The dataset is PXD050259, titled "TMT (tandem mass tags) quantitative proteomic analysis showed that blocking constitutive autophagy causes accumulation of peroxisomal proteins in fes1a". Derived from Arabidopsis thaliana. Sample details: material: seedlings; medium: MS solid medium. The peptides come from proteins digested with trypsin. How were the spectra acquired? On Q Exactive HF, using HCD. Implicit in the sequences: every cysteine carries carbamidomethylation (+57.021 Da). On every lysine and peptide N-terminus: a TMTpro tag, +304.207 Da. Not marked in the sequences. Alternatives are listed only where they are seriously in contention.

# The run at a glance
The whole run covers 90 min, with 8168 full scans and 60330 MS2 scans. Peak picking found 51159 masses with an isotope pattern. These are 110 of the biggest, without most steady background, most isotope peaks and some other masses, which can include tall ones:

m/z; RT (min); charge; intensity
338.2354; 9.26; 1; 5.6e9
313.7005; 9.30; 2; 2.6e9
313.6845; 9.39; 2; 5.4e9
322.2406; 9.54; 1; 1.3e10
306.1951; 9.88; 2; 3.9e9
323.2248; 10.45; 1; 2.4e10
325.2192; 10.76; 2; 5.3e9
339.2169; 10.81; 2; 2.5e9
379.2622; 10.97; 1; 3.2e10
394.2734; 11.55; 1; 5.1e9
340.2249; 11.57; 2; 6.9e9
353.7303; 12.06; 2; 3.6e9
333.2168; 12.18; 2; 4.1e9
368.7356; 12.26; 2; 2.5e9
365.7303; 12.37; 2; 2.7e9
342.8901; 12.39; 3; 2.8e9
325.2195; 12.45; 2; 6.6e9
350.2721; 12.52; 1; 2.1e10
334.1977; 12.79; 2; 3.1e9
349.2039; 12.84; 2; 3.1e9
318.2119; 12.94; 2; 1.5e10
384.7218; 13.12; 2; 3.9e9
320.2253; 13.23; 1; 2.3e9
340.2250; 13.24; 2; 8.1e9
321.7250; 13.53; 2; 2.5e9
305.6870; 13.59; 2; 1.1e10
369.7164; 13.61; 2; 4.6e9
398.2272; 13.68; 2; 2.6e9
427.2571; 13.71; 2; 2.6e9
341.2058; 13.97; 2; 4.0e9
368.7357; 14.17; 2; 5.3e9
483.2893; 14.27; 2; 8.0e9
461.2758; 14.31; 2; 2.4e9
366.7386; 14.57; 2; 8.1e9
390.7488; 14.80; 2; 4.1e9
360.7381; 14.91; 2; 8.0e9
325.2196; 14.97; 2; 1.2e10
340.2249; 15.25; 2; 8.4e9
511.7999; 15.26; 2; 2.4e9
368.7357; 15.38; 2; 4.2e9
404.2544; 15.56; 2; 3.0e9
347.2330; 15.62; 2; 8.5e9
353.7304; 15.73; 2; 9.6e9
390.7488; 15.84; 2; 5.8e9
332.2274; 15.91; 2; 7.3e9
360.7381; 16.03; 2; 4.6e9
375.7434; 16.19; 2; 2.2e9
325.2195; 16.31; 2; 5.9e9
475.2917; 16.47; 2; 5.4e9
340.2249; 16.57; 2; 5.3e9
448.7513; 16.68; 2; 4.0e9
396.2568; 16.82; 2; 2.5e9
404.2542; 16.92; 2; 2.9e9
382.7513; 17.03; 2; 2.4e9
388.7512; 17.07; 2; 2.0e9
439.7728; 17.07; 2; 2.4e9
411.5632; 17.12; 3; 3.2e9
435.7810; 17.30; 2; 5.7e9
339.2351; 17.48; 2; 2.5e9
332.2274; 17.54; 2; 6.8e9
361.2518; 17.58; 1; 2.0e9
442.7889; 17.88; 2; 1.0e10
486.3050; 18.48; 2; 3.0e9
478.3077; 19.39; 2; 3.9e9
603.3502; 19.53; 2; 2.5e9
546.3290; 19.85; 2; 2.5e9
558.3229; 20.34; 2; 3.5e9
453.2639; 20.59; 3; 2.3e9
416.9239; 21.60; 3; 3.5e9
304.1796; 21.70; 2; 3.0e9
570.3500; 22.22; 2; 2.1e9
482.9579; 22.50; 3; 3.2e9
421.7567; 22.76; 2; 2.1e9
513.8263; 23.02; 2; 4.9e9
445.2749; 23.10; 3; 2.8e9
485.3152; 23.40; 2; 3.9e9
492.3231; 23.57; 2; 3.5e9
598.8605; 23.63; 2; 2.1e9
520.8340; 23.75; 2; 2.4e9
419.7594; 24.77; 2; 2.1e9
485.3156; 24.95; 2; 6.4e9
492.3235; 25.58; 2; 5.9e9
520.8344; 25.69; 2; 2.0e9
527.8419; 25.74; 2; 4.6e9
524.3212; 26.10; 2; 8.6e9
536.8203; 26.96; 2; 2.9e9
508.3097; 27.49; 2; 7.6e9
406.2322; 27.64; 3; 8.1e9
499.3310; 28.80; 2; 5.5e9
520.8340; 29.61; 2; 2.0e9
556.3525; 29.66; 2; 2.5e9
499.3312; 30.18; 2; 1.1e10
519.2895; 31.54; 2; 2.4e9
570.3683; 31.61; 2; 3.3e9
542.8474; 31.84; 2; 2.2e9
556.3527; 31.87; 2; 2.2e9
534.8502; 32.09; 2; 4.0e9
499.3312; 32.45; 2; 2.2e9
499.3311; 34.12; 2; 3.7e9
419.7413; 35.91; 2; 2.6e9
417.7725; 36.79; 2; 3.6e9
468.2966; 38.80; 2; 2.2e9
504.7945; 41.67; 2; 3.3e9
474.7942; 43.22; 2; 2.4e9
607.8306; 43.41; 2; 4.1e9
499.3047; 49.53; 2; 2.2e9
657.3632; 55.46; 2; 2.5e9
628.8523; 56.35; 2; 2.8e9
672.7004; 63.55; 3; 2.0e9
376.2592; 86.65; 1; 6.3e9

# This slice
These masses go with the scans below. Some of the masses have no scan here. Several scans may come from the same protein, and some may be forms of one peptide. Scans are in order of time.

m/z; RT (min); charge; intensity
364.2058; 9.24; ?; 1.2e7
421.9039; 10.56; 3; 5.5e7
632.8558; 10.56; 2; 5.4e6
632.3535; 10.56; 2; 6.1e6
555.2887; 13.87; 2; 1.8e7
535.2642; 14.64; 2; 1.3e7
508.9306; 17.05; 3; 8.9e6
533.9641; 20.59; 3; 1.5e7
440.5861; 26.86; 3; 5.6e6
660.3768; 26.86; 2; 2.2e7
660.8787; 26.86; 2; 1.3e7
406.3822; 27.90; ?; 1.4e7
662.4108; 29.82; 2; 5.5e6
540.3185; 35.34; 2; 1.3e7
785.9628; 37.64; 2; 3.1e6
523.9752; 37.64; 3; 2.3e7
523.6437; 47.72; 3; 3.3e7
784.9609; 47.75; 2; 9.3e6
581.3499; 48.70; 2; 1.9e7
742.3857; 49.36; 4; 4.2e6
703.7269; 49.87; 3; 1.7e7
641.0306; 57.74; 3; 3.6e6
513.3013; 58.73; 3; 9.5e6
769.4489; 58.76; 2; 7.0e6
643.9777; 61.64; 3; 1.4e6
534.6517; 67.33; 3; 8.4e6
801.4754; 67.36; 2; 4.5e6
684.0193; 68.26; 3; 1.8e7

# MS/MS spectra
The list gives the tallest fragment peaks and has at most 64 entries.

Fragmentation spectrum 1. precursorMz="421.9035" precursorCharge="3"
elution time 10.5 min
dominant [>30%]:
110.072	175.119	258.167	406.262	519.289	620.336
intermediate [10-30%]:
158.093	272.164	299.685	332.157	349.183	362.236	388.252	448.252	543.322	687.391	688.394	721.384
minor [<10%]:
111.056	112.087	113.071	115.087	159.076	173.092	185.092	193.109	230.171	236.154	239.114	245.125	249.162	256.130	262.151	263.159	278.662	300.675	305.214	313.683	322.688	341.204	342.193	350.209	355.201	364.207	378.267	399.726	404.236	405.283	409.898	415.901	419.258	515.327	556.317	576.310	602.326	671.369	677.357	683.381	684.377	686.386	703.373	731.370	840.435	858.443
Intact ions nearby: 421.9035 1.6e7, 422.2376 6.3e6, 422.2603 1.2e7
Best candidate: THTTAVSSR
Confidence in the match: 99%
Ions assigned: imm. H at 110.072, imm. R-NH3 at 112.087, y1-NH3 at 158.093, int TA at 173.092, y1 at 175.119, int HT at 239.114, y2-NH3 at 245.125, y2 at 262.151, b2-H2O++ at 263.159, b2++ at 272.164, whole tag at 305.214, b3-H2O++ at 313.683, b3++ at 322.688, y3-NH3 at 332.157, y3 at 349.183, b4-H2O++ at 364.207, a1 at 378.267, b5-H2O++ at 399.726, b1 at 406.262, parent-H2O+++ at 415.901, y4 at 448.252, a2 at 515.327, y5 at 519.289, b2 at 543.322, y6-H2O at 602.326, y6 at 620.336, y7-H2O at 703.373, y7 at 721.384, y8-H2O at 840.435, y8 at 858.443

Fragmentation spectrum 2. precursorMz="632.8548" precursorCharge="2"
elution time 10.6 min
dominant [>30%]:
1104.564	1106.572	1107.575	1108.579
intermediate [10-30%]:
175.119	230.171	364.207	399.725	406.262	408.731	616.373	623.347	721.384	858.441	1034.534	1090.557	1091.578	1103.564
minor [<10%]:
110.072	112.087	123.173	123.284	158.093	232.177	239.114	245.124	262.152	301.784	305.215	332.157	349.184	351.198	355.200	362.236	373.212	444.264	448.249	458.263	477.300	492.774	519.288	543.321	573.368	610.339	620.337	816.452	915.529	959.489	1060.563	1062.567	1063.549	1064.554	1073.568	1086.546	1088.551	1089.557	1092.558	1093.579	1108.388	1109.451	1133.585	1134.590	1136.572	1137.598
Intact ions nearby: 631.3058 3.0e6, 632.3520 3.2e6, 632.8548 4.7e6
Best candidate: THTTAVSSR at M+1
Confidence in the match: 99%
Ions assigned: imm. H at 110.072, imm. R-NH3 at 112.087, y1-NH3 at 158.093, y1 at 175.119, y2-NH3 at 245.124, y2 at 262.152, whole tag at 305.215, y3-NH3 at 332.157, y3 at 349.184, b4-H2O++ at 364.207, b4++ at 373.212, b5-H2O++ at 399.725, b1 at 406.262, b5++ at 408.731, y4 at 448.249, b6++ at 458.263, b7-H2O++ at 492.774, y5 at 519.288, b2 at 543.321, a3 at 616.373, y6 at 620.337, parent-H2O++ at 623.347, y7 at 721.384, b5 at 816.452, y8 at 858.441, b6 at 915.529

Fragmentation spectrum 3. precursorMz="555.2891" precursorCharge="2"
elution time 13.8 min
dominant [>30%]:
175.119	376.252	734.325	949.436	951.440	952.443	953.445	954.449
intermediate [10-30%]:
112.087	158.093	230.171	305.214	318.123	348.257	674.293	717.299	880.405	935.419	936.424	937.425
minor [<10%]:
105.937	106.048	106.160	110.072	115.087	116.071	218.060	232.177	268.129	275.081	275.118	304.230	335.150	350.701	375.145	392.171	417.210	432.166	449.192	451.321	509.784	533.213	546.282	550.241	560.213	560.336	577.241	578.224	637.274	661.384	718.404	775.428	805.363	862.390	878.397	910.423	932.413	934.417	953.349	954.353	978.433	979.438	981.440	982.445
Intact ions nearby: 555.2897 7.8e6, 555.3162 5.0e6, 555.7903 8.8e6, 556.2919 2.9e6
Best candidate: APSTGGCR
Confidence in the match: 99%
Ions assigned: imm. R-NH3 at 112.087, y1-NH3 at 158.093, y1 at 175.119, int GGC at 275.081, whole tag at 305.214, y2-NH3 at 318.123, y2 at 335.150, a1 at 348.257, y3-NH3 at 375.145, b1 at 376.252, y3 at 392.171, y4-NH3 at 432.166, y4 at 449.192, y5-NH3 at 533.213, parent-H2O++ at 546.282, y5 at 550.241, int PSTGGC at 560.213, b3 at 560.336, y6 at 637.274, b4 at 661.384, y7-NH3 at 717.299, b5 at 718.404, y7 at 734.325, b6 at 775.428

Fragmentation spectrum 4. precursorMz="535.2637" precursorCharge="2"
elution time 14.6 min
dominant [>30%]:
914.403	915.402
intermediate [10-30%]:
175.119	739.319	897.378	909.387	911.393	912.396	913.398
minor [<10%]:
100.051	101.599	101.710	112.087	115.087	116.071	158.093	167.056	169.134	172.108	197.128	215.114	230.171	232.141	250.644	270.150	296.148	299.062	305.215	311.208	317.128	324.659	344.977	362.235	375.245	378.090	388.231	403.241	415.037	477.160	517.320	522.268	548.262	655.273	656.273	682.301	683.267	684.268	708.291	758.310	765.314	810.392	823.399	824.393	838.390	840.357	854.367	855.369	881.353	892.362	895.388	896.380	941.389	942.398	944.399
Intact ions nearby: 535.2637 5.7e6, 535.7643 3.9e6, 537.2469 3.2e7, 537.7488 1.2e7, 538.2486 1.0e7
Best candidate: GCCGVGR
Confidence in the match: 99%
Ions assigned: imm. R-NH3 at 112.087, y1-NH3 at 158.093, y1 at 175.119, y2-NH3 at 215.114, y2 at 232.141, whole tag at 305.215, b1 at 362.235, y4 at 388.231, b2 at 522.268, y5 at 548.262, b3 at 682.301, y6 at 708.291, b4 at 739.319, a5 at 810.392, b5 at 838.390

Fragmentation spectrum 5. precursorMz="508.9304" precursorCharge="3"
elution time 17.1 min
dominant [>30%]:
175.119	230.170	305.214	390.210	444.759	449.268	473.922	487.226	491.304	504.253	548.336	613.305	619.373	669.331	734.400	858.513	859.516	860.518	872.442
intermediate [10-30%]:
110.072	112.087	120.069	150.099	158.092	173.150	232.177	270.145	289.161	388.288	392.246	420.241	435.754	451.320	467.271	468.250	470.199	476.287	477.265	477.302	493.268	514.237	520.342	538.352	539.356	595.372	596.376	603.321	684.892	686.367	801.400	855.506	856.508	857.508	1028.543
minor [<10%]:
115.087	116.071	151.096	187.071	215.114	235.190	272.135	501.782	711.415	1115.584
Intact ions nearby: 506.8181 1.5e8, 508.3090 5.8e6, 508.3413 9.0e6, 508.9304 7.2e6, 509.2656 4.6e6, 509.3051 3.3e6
Best candidate: none found

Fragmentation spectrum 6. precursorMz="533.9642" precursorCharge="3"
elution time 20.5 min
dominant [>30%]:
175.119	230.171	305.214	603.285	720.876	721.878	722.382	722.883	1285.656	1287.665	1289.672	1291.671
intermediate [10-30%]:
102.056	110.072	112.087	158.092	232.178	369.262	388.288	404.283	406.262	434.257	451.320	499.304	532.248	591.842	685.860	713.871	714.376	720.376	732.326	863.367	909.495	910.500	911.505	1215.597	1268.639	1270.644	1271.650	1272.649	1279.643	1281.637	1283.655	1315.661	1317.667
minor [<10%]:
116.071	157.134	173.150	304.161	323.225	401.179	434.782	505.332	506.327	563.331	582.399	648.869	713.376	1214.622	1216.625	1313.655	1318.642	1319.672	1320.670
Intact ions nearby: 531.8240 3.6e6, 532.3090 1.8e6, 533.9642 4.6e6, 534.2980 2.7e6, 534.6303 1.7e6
Best candidate: KMEAGGNER
Confidence in the match: 99%
Ions assigned: imm. E at 102.056, imm. R-NH3 at 112.087, y1-NH3 at 158.092, y1 at 175.119, y2 at 304.161, whole tag at 305.214, b1++ at 369.262, y3-NH3 at 401.179, b2++ at 434.782, b3++ at 499.304, y5 at 532.248, b5++ at 563.331, b6++ at 591.842, y6 at 603.285, b7++ at 648.869, y7 at 732.326, y8 at 863.367

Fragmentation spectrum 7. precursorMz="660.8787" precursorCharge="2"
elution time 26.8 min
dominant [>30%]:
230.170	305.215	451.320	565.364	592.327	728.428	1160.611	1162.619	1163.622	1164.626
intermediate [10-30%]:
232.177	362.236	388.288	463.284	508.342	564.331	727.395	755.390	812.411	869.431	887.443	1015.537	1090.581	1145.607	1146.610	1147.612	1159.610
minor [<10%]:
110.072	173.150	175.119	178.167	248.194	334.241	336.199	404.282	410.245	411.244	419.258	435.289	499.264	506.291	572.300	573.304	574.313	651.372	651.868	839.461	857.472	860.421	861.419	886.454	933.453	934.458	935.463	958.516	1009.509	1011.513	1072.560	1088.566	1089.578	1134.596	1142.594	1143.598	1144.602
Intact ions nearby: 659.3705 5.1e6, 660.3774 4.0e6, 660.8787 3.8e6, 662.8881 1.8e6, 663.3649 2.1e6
Best candidate: GTEYGGK at M+1
Confidence in the match: 99%
Ions assigned: whole tag at 305.215, a1 at 334.241, b1 at 362.236, a2 at 435.289, y1 at 451.320, b2 at 463.284, y2 at 508.342, a3 at 564.331, y3 at 565.364, b3-H2O at 574.313, b3 at 592.327, parent-H2O++ at 651.372, parent-NH3++ at 651.868, a4 at 727.395, y4 at 728.428, b4 at 755.390, b5 at 812.411, y5-H2O at 839.461, y5 at 857.472, b6 at 869.431, y6 at 958.516

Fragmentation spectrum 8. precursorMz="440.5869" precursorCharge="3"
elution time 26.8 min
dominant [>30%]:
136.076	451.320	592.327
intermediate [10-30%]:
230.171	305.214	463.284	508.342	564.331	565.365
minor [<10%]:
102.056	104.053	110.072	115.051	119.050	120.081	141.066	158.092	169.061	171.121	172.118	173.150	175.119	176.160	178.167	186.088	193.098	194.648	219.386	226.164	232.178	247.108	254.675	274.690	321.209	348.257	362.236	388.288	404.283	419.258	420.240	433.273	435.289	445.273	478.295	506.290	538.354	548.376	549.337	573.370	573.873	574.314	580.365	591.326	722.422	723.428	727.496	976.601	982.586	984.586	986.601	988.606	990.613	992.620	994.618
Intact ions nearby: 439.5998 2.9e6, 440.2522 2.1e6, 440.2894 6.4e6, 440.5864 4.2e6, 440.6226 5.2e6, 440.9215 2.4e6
Best candidate: GTEYGGK
Confidence in the match: 99%
Ions assigned: imm. E at 102.056, int GG at 115.051, imm. Y at 136.076, y1++ at 226.164, y2++ at 254.675, whole tag at 305.214, b1 at 362.236, a2 at 435.289, b2-H2O at 445.273, y1 at 451.320, b2 at 463.284, y2 at 508.342, a3 at 564.331, y3 at 565.365, b3-H2O at 574.314, b3 at 592.327

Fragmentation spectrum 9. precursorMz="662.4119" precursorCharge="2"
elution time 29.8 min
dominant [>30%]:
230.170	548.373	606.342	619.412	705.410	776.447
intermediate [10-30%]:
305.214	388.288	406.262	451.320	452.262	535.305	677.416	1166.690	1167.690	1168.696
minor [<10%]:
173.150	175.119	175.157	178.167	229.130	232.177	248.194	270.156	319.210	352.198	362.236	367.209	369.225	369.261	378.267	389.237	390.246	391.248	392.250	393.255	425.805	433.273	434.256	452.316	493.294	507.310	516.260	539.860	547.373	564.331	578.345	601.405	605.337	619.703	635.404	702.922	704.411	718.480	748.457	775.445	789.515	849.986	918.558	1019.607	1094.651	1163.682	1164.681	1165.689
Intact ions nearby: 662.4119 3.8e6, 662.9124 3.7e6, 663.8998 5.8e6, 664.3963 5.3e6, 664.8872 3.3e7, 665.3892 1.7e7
Best candidate: TEAVAPK
Confidence in the match: 99%
Ions assigned: whole tag at 305.214, a1 at 378.267, b1 at 406.262, y1 at 451.320, a2 at 507.310, b2 at 535.305, y2 at 548.373, a3 at 578.345, b3 at 606.342, y3 at 619.412, a4 at 677.416, b4 at 705.410, y4 at 718.480, a5 at 748.457, b5 at 776.447, y5 at 789.515, y6 at 918.558

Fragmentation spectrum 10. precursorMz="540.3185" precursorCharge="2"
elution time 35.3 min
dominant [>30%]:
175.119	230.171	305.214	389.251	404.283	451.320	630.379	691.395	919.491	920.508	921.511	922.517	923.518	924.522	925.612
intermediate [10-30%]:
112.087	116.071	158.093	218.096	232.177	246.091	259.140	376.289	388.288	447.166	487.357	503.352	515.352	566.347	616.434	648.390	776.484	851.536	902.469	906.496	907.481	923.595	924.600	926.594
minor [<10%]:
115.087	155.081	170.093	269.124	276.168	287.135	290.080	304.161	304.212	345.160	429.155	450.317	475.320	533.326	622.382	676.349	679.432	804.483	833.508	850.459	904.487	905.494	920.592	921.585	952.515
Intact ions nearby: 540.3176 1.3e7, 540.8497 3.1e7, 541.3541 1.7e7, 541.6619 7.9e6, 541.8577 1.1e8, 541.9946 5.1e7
Best candidate: VATDLTR
Confidence in the match: 65%
Ions assigned: imm. R-NH3 at 112.087, y1-NH3 at 158.093, y1 at 175.119, y2-NH3 at 259.140, y2 at 276.168, whole tag at 305.214, a1 at 376.289, y3 at 389.251, b1 at 404.283, b2 at 475.320, b4 at 691.395, a5 at 776.484, b5 at 804.483

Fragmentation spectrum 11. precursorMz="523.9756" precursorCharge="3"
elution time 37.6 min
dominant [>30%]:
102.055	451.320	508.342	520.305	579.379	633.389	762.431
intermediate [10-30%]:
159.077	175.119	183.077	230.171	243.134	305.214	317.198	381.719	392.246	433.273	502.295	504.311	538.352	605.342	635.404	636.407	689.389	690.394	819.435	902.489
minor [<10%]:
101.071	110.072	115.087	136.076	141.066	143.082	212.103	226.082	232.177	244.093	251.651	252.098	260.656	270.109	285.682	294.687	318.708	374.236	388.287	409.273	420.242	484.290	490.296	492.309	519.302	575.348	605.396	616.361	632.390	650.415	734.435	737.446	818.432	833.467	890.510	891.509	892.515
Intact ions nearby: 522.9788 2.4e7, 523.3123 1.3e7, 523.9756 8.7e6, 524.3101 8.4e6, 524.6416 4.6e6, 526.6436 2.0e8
Best candidate: SQLEASAAGK
Confidence in the match: 99%
Ions assigned: imm. Q at 101.071, imm. E at 102.055, int AA-CO at 115.087, int AS-H2O at 141.066, int AA at 143.082, int AS at 159.077, int LE at 243.134, whole tag at 305.214, y4-NH3++ at 317.198, b1 at 392.246, y1 at 451.320, a2 at 492.309, b2-H2O at 502.295, y2 at 508.342, b2 at 520.305, y3 at 579.379, a3 at 605.396, b3-NH3 at 616.361, b3 at 633.389, y4 at 650.415, a4 at 734.435, y5 at 737.446, b4 at 762.431, b5 at 833.467, b6-H2O at 902.489
Likely co-fragmented peptide: QAANEIPSK, charge 3, m/z 522.64; its peaks: b2 at 504.311, y2 at 538.352, b3 at 575.348, y3 at 635.404, b4 at 689.389, b5 at 818.432

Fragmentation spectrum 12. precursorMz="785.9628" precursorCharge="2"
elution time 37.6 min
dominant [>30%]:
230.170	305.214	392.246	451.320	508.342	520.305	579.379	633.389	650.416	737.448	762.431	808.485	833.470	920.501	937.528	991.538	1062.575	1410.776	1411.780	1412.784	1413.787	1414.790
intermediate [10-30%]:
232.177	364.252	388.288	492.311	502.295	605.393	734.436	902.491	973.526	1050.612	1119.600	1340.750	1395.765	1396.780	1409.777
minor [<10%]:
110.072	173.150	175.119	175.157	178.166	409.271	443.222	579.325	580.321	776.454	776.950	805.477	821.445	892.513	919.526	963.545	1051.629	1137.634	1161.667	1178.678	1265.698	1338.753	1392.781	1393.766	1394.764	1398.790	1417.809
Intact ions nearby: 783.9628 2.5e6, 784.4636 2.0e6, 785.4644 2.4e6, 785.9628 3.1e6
Best candidate: SQLEASAAGK at M+1
Confidence in the match: 99%
Ions assigned: whole tag at 305.214, a1 at 364.252, b1 at 392.246, y1 at 451.320, a2 at 492.311, b2-H2O at 502.295, y2 at 508.342, b2 at 520.305, y3 at 579.379, a3 at 605.393, b3 at 633.389, y4 at 650.416, a4 at 734.436, y5 at 737.448, b4 at 762.431, parent-H2O++ at 776.454, parent-NH3++ at 776.950, a5 at 805.477, y6 at 808.485, b5 at 833.470, b6-H2O at 902.491, y7-H2O at 919.526, b6 at 920.501, y7 at 937.528, a7 at 963.545, b7-H2O at 973.526, b7 at 991.538, y8 at 1050.612, b8 at 1062.575, b9 at 1119.600, y9 at 1178.678

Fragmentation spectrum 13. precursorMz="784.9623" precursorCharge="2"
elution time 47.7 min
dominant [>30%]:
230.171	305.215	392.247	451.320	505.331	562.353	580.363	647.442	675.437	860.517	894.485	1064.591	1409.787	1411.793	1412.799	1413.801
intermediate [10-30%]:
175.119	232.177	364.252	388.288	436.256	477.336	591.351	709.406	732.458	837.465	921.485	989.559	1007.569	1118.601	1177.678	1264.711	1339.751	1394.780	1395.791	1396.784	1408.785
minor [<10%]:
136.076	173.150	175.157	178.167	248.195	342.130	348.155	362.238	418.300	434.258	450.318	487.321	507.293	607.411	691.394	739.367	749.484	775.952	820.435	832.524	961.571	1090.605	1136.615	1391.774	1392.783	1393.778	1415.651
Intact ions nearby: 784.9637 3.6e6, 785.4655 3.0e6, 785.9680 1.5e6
Best candidate: SLGLGQEEK
Confidence in the match: 99%
Ions assigned: whole tag at 305.215, a1 at 364.252, b1 at 392.247, y1 at 451.320, a2 at 477.336, b2-H2O at 487.321, b2 at 505.331, b3 at 562.353, y2 at 580.363, a4 at 647.442, b4 at 675.437, y3-H2O at 691.394, y3 at 709.406, b5 at 732.458, parent-H2O++ at 775.952, y4-NH3 at 820.435, a6 at 832.524, y4 at 837.465, b6 at 860.517, y5 at 894.485, b7 at 989.559, y6 at 1007.569, y7 at 1064.591, a8 at 1090.605, b8 at 1118.601, y8 at 1177.678

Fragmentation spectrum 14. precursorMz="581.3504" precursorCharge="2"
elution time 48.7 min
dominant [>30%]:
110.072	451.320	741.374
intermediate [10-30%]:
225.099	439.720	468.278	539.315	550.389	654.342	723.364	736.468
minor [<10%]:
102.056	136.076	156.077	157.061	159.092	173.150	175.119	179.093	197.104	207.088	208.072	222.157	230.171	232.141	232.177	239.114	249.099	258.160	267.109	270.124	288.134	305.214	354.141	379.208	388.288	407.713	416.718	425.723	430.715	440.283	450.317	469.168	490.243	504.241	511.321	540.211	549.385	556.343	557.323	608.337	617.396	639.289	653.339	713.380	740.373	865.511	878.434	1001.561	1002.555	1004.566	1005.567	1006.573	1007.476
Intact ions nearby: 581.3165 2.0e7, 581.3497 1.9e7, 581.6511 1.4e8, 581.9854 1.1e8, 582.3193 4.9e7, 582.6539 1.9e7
Best candidate: IQALAEGR
Confidence in the match: 90%
Ions assigned: imm. E at 102.056, y1 at 175.119, y2 at 232.141, whole tag at 305.214, b3 at 617.396
Likely co-fragmented peptide: YADSHEWVK, charge 3, m/z 581.65; its peaks: y1 at 451.320, b2 at 539.315, y2 at 550.389, b3 at 654.342, y3 at 736.468, b4 at 741.374, y4 at 865.511, b5 at 878.434, b6 at 1007.476

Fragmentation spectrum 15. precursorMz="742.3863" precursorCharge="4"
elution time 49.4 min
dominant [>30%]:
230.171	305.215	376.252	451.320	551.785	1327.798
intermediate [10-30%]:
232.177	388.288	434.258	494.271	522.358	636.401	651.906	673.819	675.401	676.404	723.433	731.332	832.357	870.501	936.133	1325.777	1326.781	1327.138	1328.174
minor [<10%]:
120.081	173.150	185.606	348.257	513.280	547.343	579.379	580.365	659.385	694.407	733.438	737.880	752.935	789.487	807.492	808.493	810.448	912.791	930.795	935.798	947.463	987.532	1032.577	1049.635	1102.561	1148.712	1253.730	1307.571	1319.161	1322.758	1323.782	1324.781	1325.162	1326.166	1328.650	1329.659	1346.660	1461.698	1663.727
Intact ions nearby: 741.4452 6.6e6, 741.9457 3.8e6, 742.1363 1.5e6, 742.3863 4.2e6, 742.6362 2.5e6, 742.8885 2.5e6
Best candidate: APWRGDDEDDSDKFSNAK at M+1
Confidence in the match: 99%
Ions assigned: imm. F at 120.081, whole tag at 305.215, a1 at 348.257, b1 at 376.252, y1 at 451.320, b6++ at 494.271, y2 at 522.358, b7++ at 551.785, y3 at 636.401, y6++ at 651.906, b3 at 659.385, b9++ at 673.819, y4 at 723.433, b10++ at 731.332, parent-NH3++++ at 737.880, y8++ at 752.935, y9++ at 810.448, b12++ at 832.357, y5 at 870.501, b6 at 987.532, b7 at 1102.561, b12 at 1663.727

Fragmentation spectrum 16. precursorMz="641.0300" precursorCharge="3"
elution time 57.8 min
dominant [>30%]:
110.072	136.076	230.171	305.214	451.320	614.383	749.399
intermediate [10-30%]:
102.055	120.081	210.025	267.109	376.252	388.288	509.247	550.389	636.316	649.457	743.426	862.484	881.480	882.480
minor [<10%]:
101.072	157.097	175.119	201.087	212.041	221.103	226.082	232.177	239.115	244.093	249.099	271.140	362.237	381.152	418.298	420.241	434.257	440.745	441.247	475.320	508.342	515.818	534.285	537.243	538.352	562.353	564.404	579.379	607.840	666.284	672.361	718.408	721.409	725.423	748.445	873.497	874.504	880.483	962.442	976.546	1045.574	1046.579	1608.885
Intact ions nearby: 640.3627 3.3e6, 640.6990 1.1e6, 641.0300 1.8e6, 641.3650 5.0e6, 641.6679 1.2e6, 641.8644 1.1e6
Best candidate: IICGVEHEDLK
Confidence in the match: 65%
Ions assigned: imm. E at 102.055, imm. H at 110.072, whole tag at 305.214, b1 at 418.298, y1 at 451.320, y2 at 564.404, b6 at 976.546

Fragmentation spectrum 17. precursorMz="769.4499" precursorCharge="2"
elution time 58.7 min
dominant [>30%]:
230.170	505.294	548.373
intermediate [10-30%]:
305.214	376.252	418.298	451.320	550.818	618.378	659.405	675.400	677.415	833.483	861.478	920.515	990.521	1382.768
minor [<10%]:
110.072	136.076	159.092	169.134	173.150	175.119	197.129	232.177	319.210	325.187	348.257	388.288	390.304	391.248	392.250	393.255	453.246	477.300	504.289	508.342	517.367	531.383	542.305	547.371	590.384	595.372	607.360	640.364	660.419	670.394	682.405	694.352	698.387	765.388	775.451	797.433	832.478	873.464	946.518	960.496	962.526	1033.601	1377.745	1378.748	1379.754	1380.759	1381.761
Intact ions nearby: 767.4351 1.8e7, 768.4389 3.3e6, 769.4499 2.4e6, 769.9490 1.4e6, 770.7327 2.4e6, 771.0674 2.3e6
Best candidate: AEIGWEPK
Confidence in the match: 99%
Ions assigned: imm. W at 159.092, whole tag at 305.214, a1 at 348.257, b1 at 376.252, y1 at 451.320, a2 at 477.300, b2 at 505.294, y2 at 548.373, a3 at 590.384, b3 at 618.378, y3-H2O at 659.405, b4 at 675.400, y3 at 677.415, a5 at 833.483, b5 at 861.478, y5 at 920.515, a6 at 962.526, b6 at 990.521, y6 at 1033.601

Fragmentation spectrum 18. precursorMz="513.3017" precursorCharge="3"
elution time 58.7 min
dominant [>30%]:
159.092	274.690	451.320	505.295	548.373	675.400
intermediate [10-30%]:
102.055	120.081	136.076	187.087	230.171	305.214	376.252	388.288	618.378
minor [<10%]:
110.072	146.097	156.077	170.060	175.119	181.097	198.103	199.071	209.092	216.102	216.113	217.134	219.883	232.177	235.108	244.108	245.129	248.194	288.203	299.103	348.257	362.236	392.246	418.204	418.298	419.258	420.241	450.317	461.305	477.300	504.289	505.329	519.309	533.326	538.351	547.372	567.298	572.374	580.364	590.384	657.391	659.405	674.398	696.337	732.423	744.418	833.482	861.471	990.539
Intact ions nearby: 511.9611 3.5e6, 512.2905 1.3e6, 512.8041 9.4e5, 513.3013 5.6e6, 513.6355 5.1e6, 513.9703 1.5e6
Same neutral mass as scan 17, in a different charge state and at about the same time. Shared peaks include that scan's b1, b2, b3, b4, b5, y1 and y2.
Best candidate: AEIGWEPK
Confidence in the match: 99%
Ions assigned: imm. E at 102.055, imm. W at 159.092, int GW-CO at 216.113, int GW at 244.108, y2++ at 274.690, whole tag at 305.214, a1 at 348.257, b1 at 376.252, y1 at 451.320, a2 at 477.300, b2 at 505.295, y2 at 548.373, a3 at 590.384, b3 at 618.378, b4-H2O at 657.391, y3-H2O at 659.405, b4 at 675.400, a5 at 833.482, b5 at 861.471

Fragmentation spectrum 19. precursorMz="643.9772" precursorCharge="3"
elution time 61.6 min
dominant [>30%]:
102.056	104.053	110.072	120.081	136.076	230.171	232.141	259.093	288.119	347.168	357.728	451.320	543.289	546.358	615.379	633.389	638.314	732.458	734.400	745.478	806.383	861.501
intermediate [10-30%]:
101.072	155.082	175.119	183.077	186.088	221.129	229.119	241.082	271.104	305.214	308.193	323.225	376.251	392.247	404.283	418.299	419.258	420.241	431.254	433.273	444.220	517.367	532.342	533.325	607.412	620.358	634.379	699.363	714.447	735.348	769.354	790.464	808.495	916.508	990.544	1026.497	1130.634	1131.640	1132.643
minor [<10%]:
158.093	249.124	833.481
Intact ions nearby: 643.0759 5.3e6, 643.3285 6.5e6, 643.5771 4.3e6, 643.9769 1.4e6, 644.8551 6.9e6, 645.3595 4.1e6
Best candidate: SMDMQNIAAMEQTR
Confidence in the match: 90%
Ions assigned: imm. Q at 101.072, imm. E at 102.056, imm. M at 104.053, y1-NH3 at 158.093, y1 at 175.119, whole tag at 305.214, b1 at 392.247, b3 at 638.314, y6 at 735.348, b4 at 769.354, y7 at 806.383

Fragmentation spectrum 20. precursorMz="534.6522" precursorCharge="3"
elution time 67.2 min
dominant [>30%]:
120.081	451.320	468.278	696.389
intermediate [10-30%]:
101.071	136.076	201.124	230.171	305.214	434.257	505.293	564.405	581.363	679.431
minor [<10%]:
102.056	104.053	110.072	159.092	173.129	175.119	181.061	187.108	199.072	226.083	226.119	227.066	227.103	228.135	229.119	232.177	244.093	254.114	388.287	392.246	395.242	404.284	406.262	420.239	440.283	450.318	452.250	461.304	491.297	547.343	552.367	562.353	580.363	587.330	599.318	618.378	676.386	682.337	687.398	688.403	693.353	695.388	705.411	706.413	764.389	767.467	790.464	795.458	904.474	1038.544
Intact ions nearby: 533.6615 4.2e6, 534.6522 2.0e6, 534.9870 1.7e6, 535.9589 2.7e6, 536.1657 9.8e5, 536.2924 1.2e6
Best candidate: YIDVQDIK
Confidence in the match: 99%
Ions assigned: imm. Q at 101.071, imm. Y at 136.076, int ID-CO at 201.124, int VQ at 228.135, int ID at 229.119, int QD at 244.093, whole tag at 305.214, y4-H2O++ at 395.242, a1 at 440.283, y1 at 451.320, b1 at 468.278, y2 at 564.405, b2 at 581.363, y3 at 679.431, b3 at 696.389, a4 at 767.467, y4-NH3 at 790.464, b4 at 795.458, b6 at 1038.544

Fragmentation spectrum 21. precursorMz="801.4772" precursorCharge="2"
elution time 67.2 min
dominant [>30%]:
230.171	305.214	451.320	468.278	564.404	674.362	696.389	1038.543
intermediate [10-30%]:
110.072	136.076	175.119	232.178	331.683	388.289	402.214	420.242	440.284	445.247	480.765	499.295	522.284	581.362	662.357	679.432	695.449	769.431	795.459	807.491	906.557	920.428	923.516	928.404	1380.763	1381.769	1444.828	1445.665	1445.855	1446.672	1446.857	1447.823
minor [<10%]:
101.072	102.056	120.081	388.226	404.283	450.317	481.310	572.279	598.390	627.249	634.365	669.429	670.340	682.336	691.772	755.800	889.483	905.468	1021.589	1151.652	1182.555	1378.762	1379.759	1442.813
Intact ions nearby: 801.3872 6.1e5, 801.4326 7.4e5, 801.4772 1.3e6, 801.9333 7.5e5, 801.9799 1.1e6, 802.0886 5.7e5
The same neutral mass as scan 20, at another charge and at about the same time. The peaks in common include scan 20's b1, b2, b3, b4, b6, y1, y2 and y3.
Best candidate: YIDVQDIK
Confidence in the match: 99%
Ions assigned: imm. Q at 101.072, imm. Y at 136.076, whole tag at 305.214, a1 at 440.284, y1 at 451.320, b1 at 468.278, y2 at 564.404, b2 at 581.362, y3 at 679.432, b3 at 696.389, b4 at 795.459, y4 at 807.491, y5 at 906.557, b5 at 923.516, y6 at 1021.589, b6 at 1038.543

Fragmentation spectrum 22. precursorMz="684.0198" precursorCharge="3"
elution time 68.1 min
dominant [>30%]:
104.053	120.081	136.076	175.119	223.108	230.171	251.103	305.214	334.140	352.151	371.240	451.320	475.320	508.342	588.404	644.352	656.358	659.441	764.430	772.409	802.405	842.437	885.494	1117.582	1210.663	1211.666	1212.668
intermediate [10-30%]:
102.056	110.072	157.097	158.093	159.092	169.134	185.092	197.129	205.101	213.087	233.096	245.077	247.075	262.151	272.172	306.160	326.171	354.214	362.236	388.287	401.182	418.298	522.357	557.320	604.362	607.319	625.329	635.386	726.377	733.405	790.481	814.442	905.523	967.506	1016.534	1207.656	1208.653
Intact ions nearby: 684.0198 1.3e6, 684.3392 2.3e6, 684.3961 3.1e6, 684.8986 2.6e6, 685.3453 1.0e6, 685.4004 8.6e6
Best candidate: unknown

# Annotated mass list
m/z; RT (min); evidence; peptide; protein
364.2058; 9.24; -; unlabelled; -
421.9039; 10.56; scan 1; THTTAVSSR; At4g39280
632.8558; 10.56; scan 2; THTTAVSSR at M+1; At4g39280
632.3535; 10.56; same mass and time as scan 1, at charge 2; THTTAVSSR; At4g39280
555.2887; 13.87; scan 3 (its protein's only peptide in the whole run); APSTGGCR; PDIL5-4 (rests on one peptide)
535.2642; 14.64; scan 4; GCCGVGR; hypothetical protein (A0A7G2DZ50) (or a close relative)
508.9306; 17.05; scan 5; unlabelled; -
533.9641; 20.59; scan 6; KMEAGGNER; AGD6
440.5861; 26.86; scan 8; GTEYGGK; hypothetical protein (A0A7G2EFF7)
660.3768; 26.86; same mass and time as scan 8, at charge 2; GTEYGGK; hypothetical protein (A0A7G2EFF7)
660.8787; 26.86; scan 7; GTEYGGK at M+1; hypothetical protein (A0A7G2EFF7)
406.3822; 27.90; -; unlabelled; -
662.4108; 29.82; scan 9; TEAVAPK; AGD6
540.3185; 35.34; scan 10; VATDLTR (uncertain); At4g39280, if the peptide is right
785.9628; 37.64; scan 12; SQLEASAAGK at M+1; AGD6
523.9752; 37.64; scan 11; SQLEASAAGK; AGD6
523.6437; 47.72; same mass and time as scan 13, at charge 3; SLGLGQEEK; hypothetical protein (A0A7G2DZ50)
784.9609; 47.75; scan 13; SLGLGQEEK; hypothetical protein (A0A7G2DZ50)
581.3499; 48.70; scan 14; IQALAEGR; AGD6 (or a close relative)
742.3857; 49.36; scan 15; APWRGDDEDDSDKFSNAK at M+1; hypothetical protein (A0A7G2DZ50)
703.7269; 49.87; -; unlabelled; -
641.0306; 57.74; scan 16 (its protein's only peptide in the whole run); IICGVEHEDLK (uncertain); At1g61340, if the peptide is right (rests on one peptide)
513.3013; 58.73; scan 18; AEIGWEPK; hypothetical protein (A0A7G2EFF7)
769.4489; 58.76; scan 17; AEIGWEPK; hypothetical protein (A0A7G2EFF7)
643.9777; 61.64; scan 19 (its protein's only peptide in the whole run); SMDMQNIAAMEQTR; PEX5 (rests on one peptide)
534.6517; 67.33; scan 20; YIDVQDIK; At4g39280
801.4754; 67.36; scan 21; YIDVQDIK; At4g39280
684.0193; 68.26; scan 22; unlabelled; -

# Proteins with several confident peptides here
- Scans 1, 2, 20 and 21: 2 peptides of Phenylalanine--tRNA ligase alpha subunit, cytoplasmic (At4g39280, Q9T034). These scans cover residues 45-52 and 315-323 of its 485 residues. Scan 10 may belong here too.
- Scans 4, 13 and 15: 3 peptides of hypothetical protein (AT9943_LOCUS2847, A0A7G2DZ50). These scans cover residues 11-28, 125-133 and 417-423 of its 481 residues. 1 of the peptides could also come from a close relative.
- Scans 6, 9, 11, 12 and 14: 4 peptides of Probable ADP-ribosylation factor GTPase-activating protein AGD6 (AGD6, Q9M354). These scans cover residues 71-79, 111-118, 196-205 and 400-406 of its 459 residues. 1 of the peptides could also come from a close relative.
- Scans 7, 8, 17 and 18: 2 peptides of hypothetical protein (AT9943_LOCUS8909, A0A7G2EFF7). These scans cover residues 140-146 and 332-339 of its 351 residues.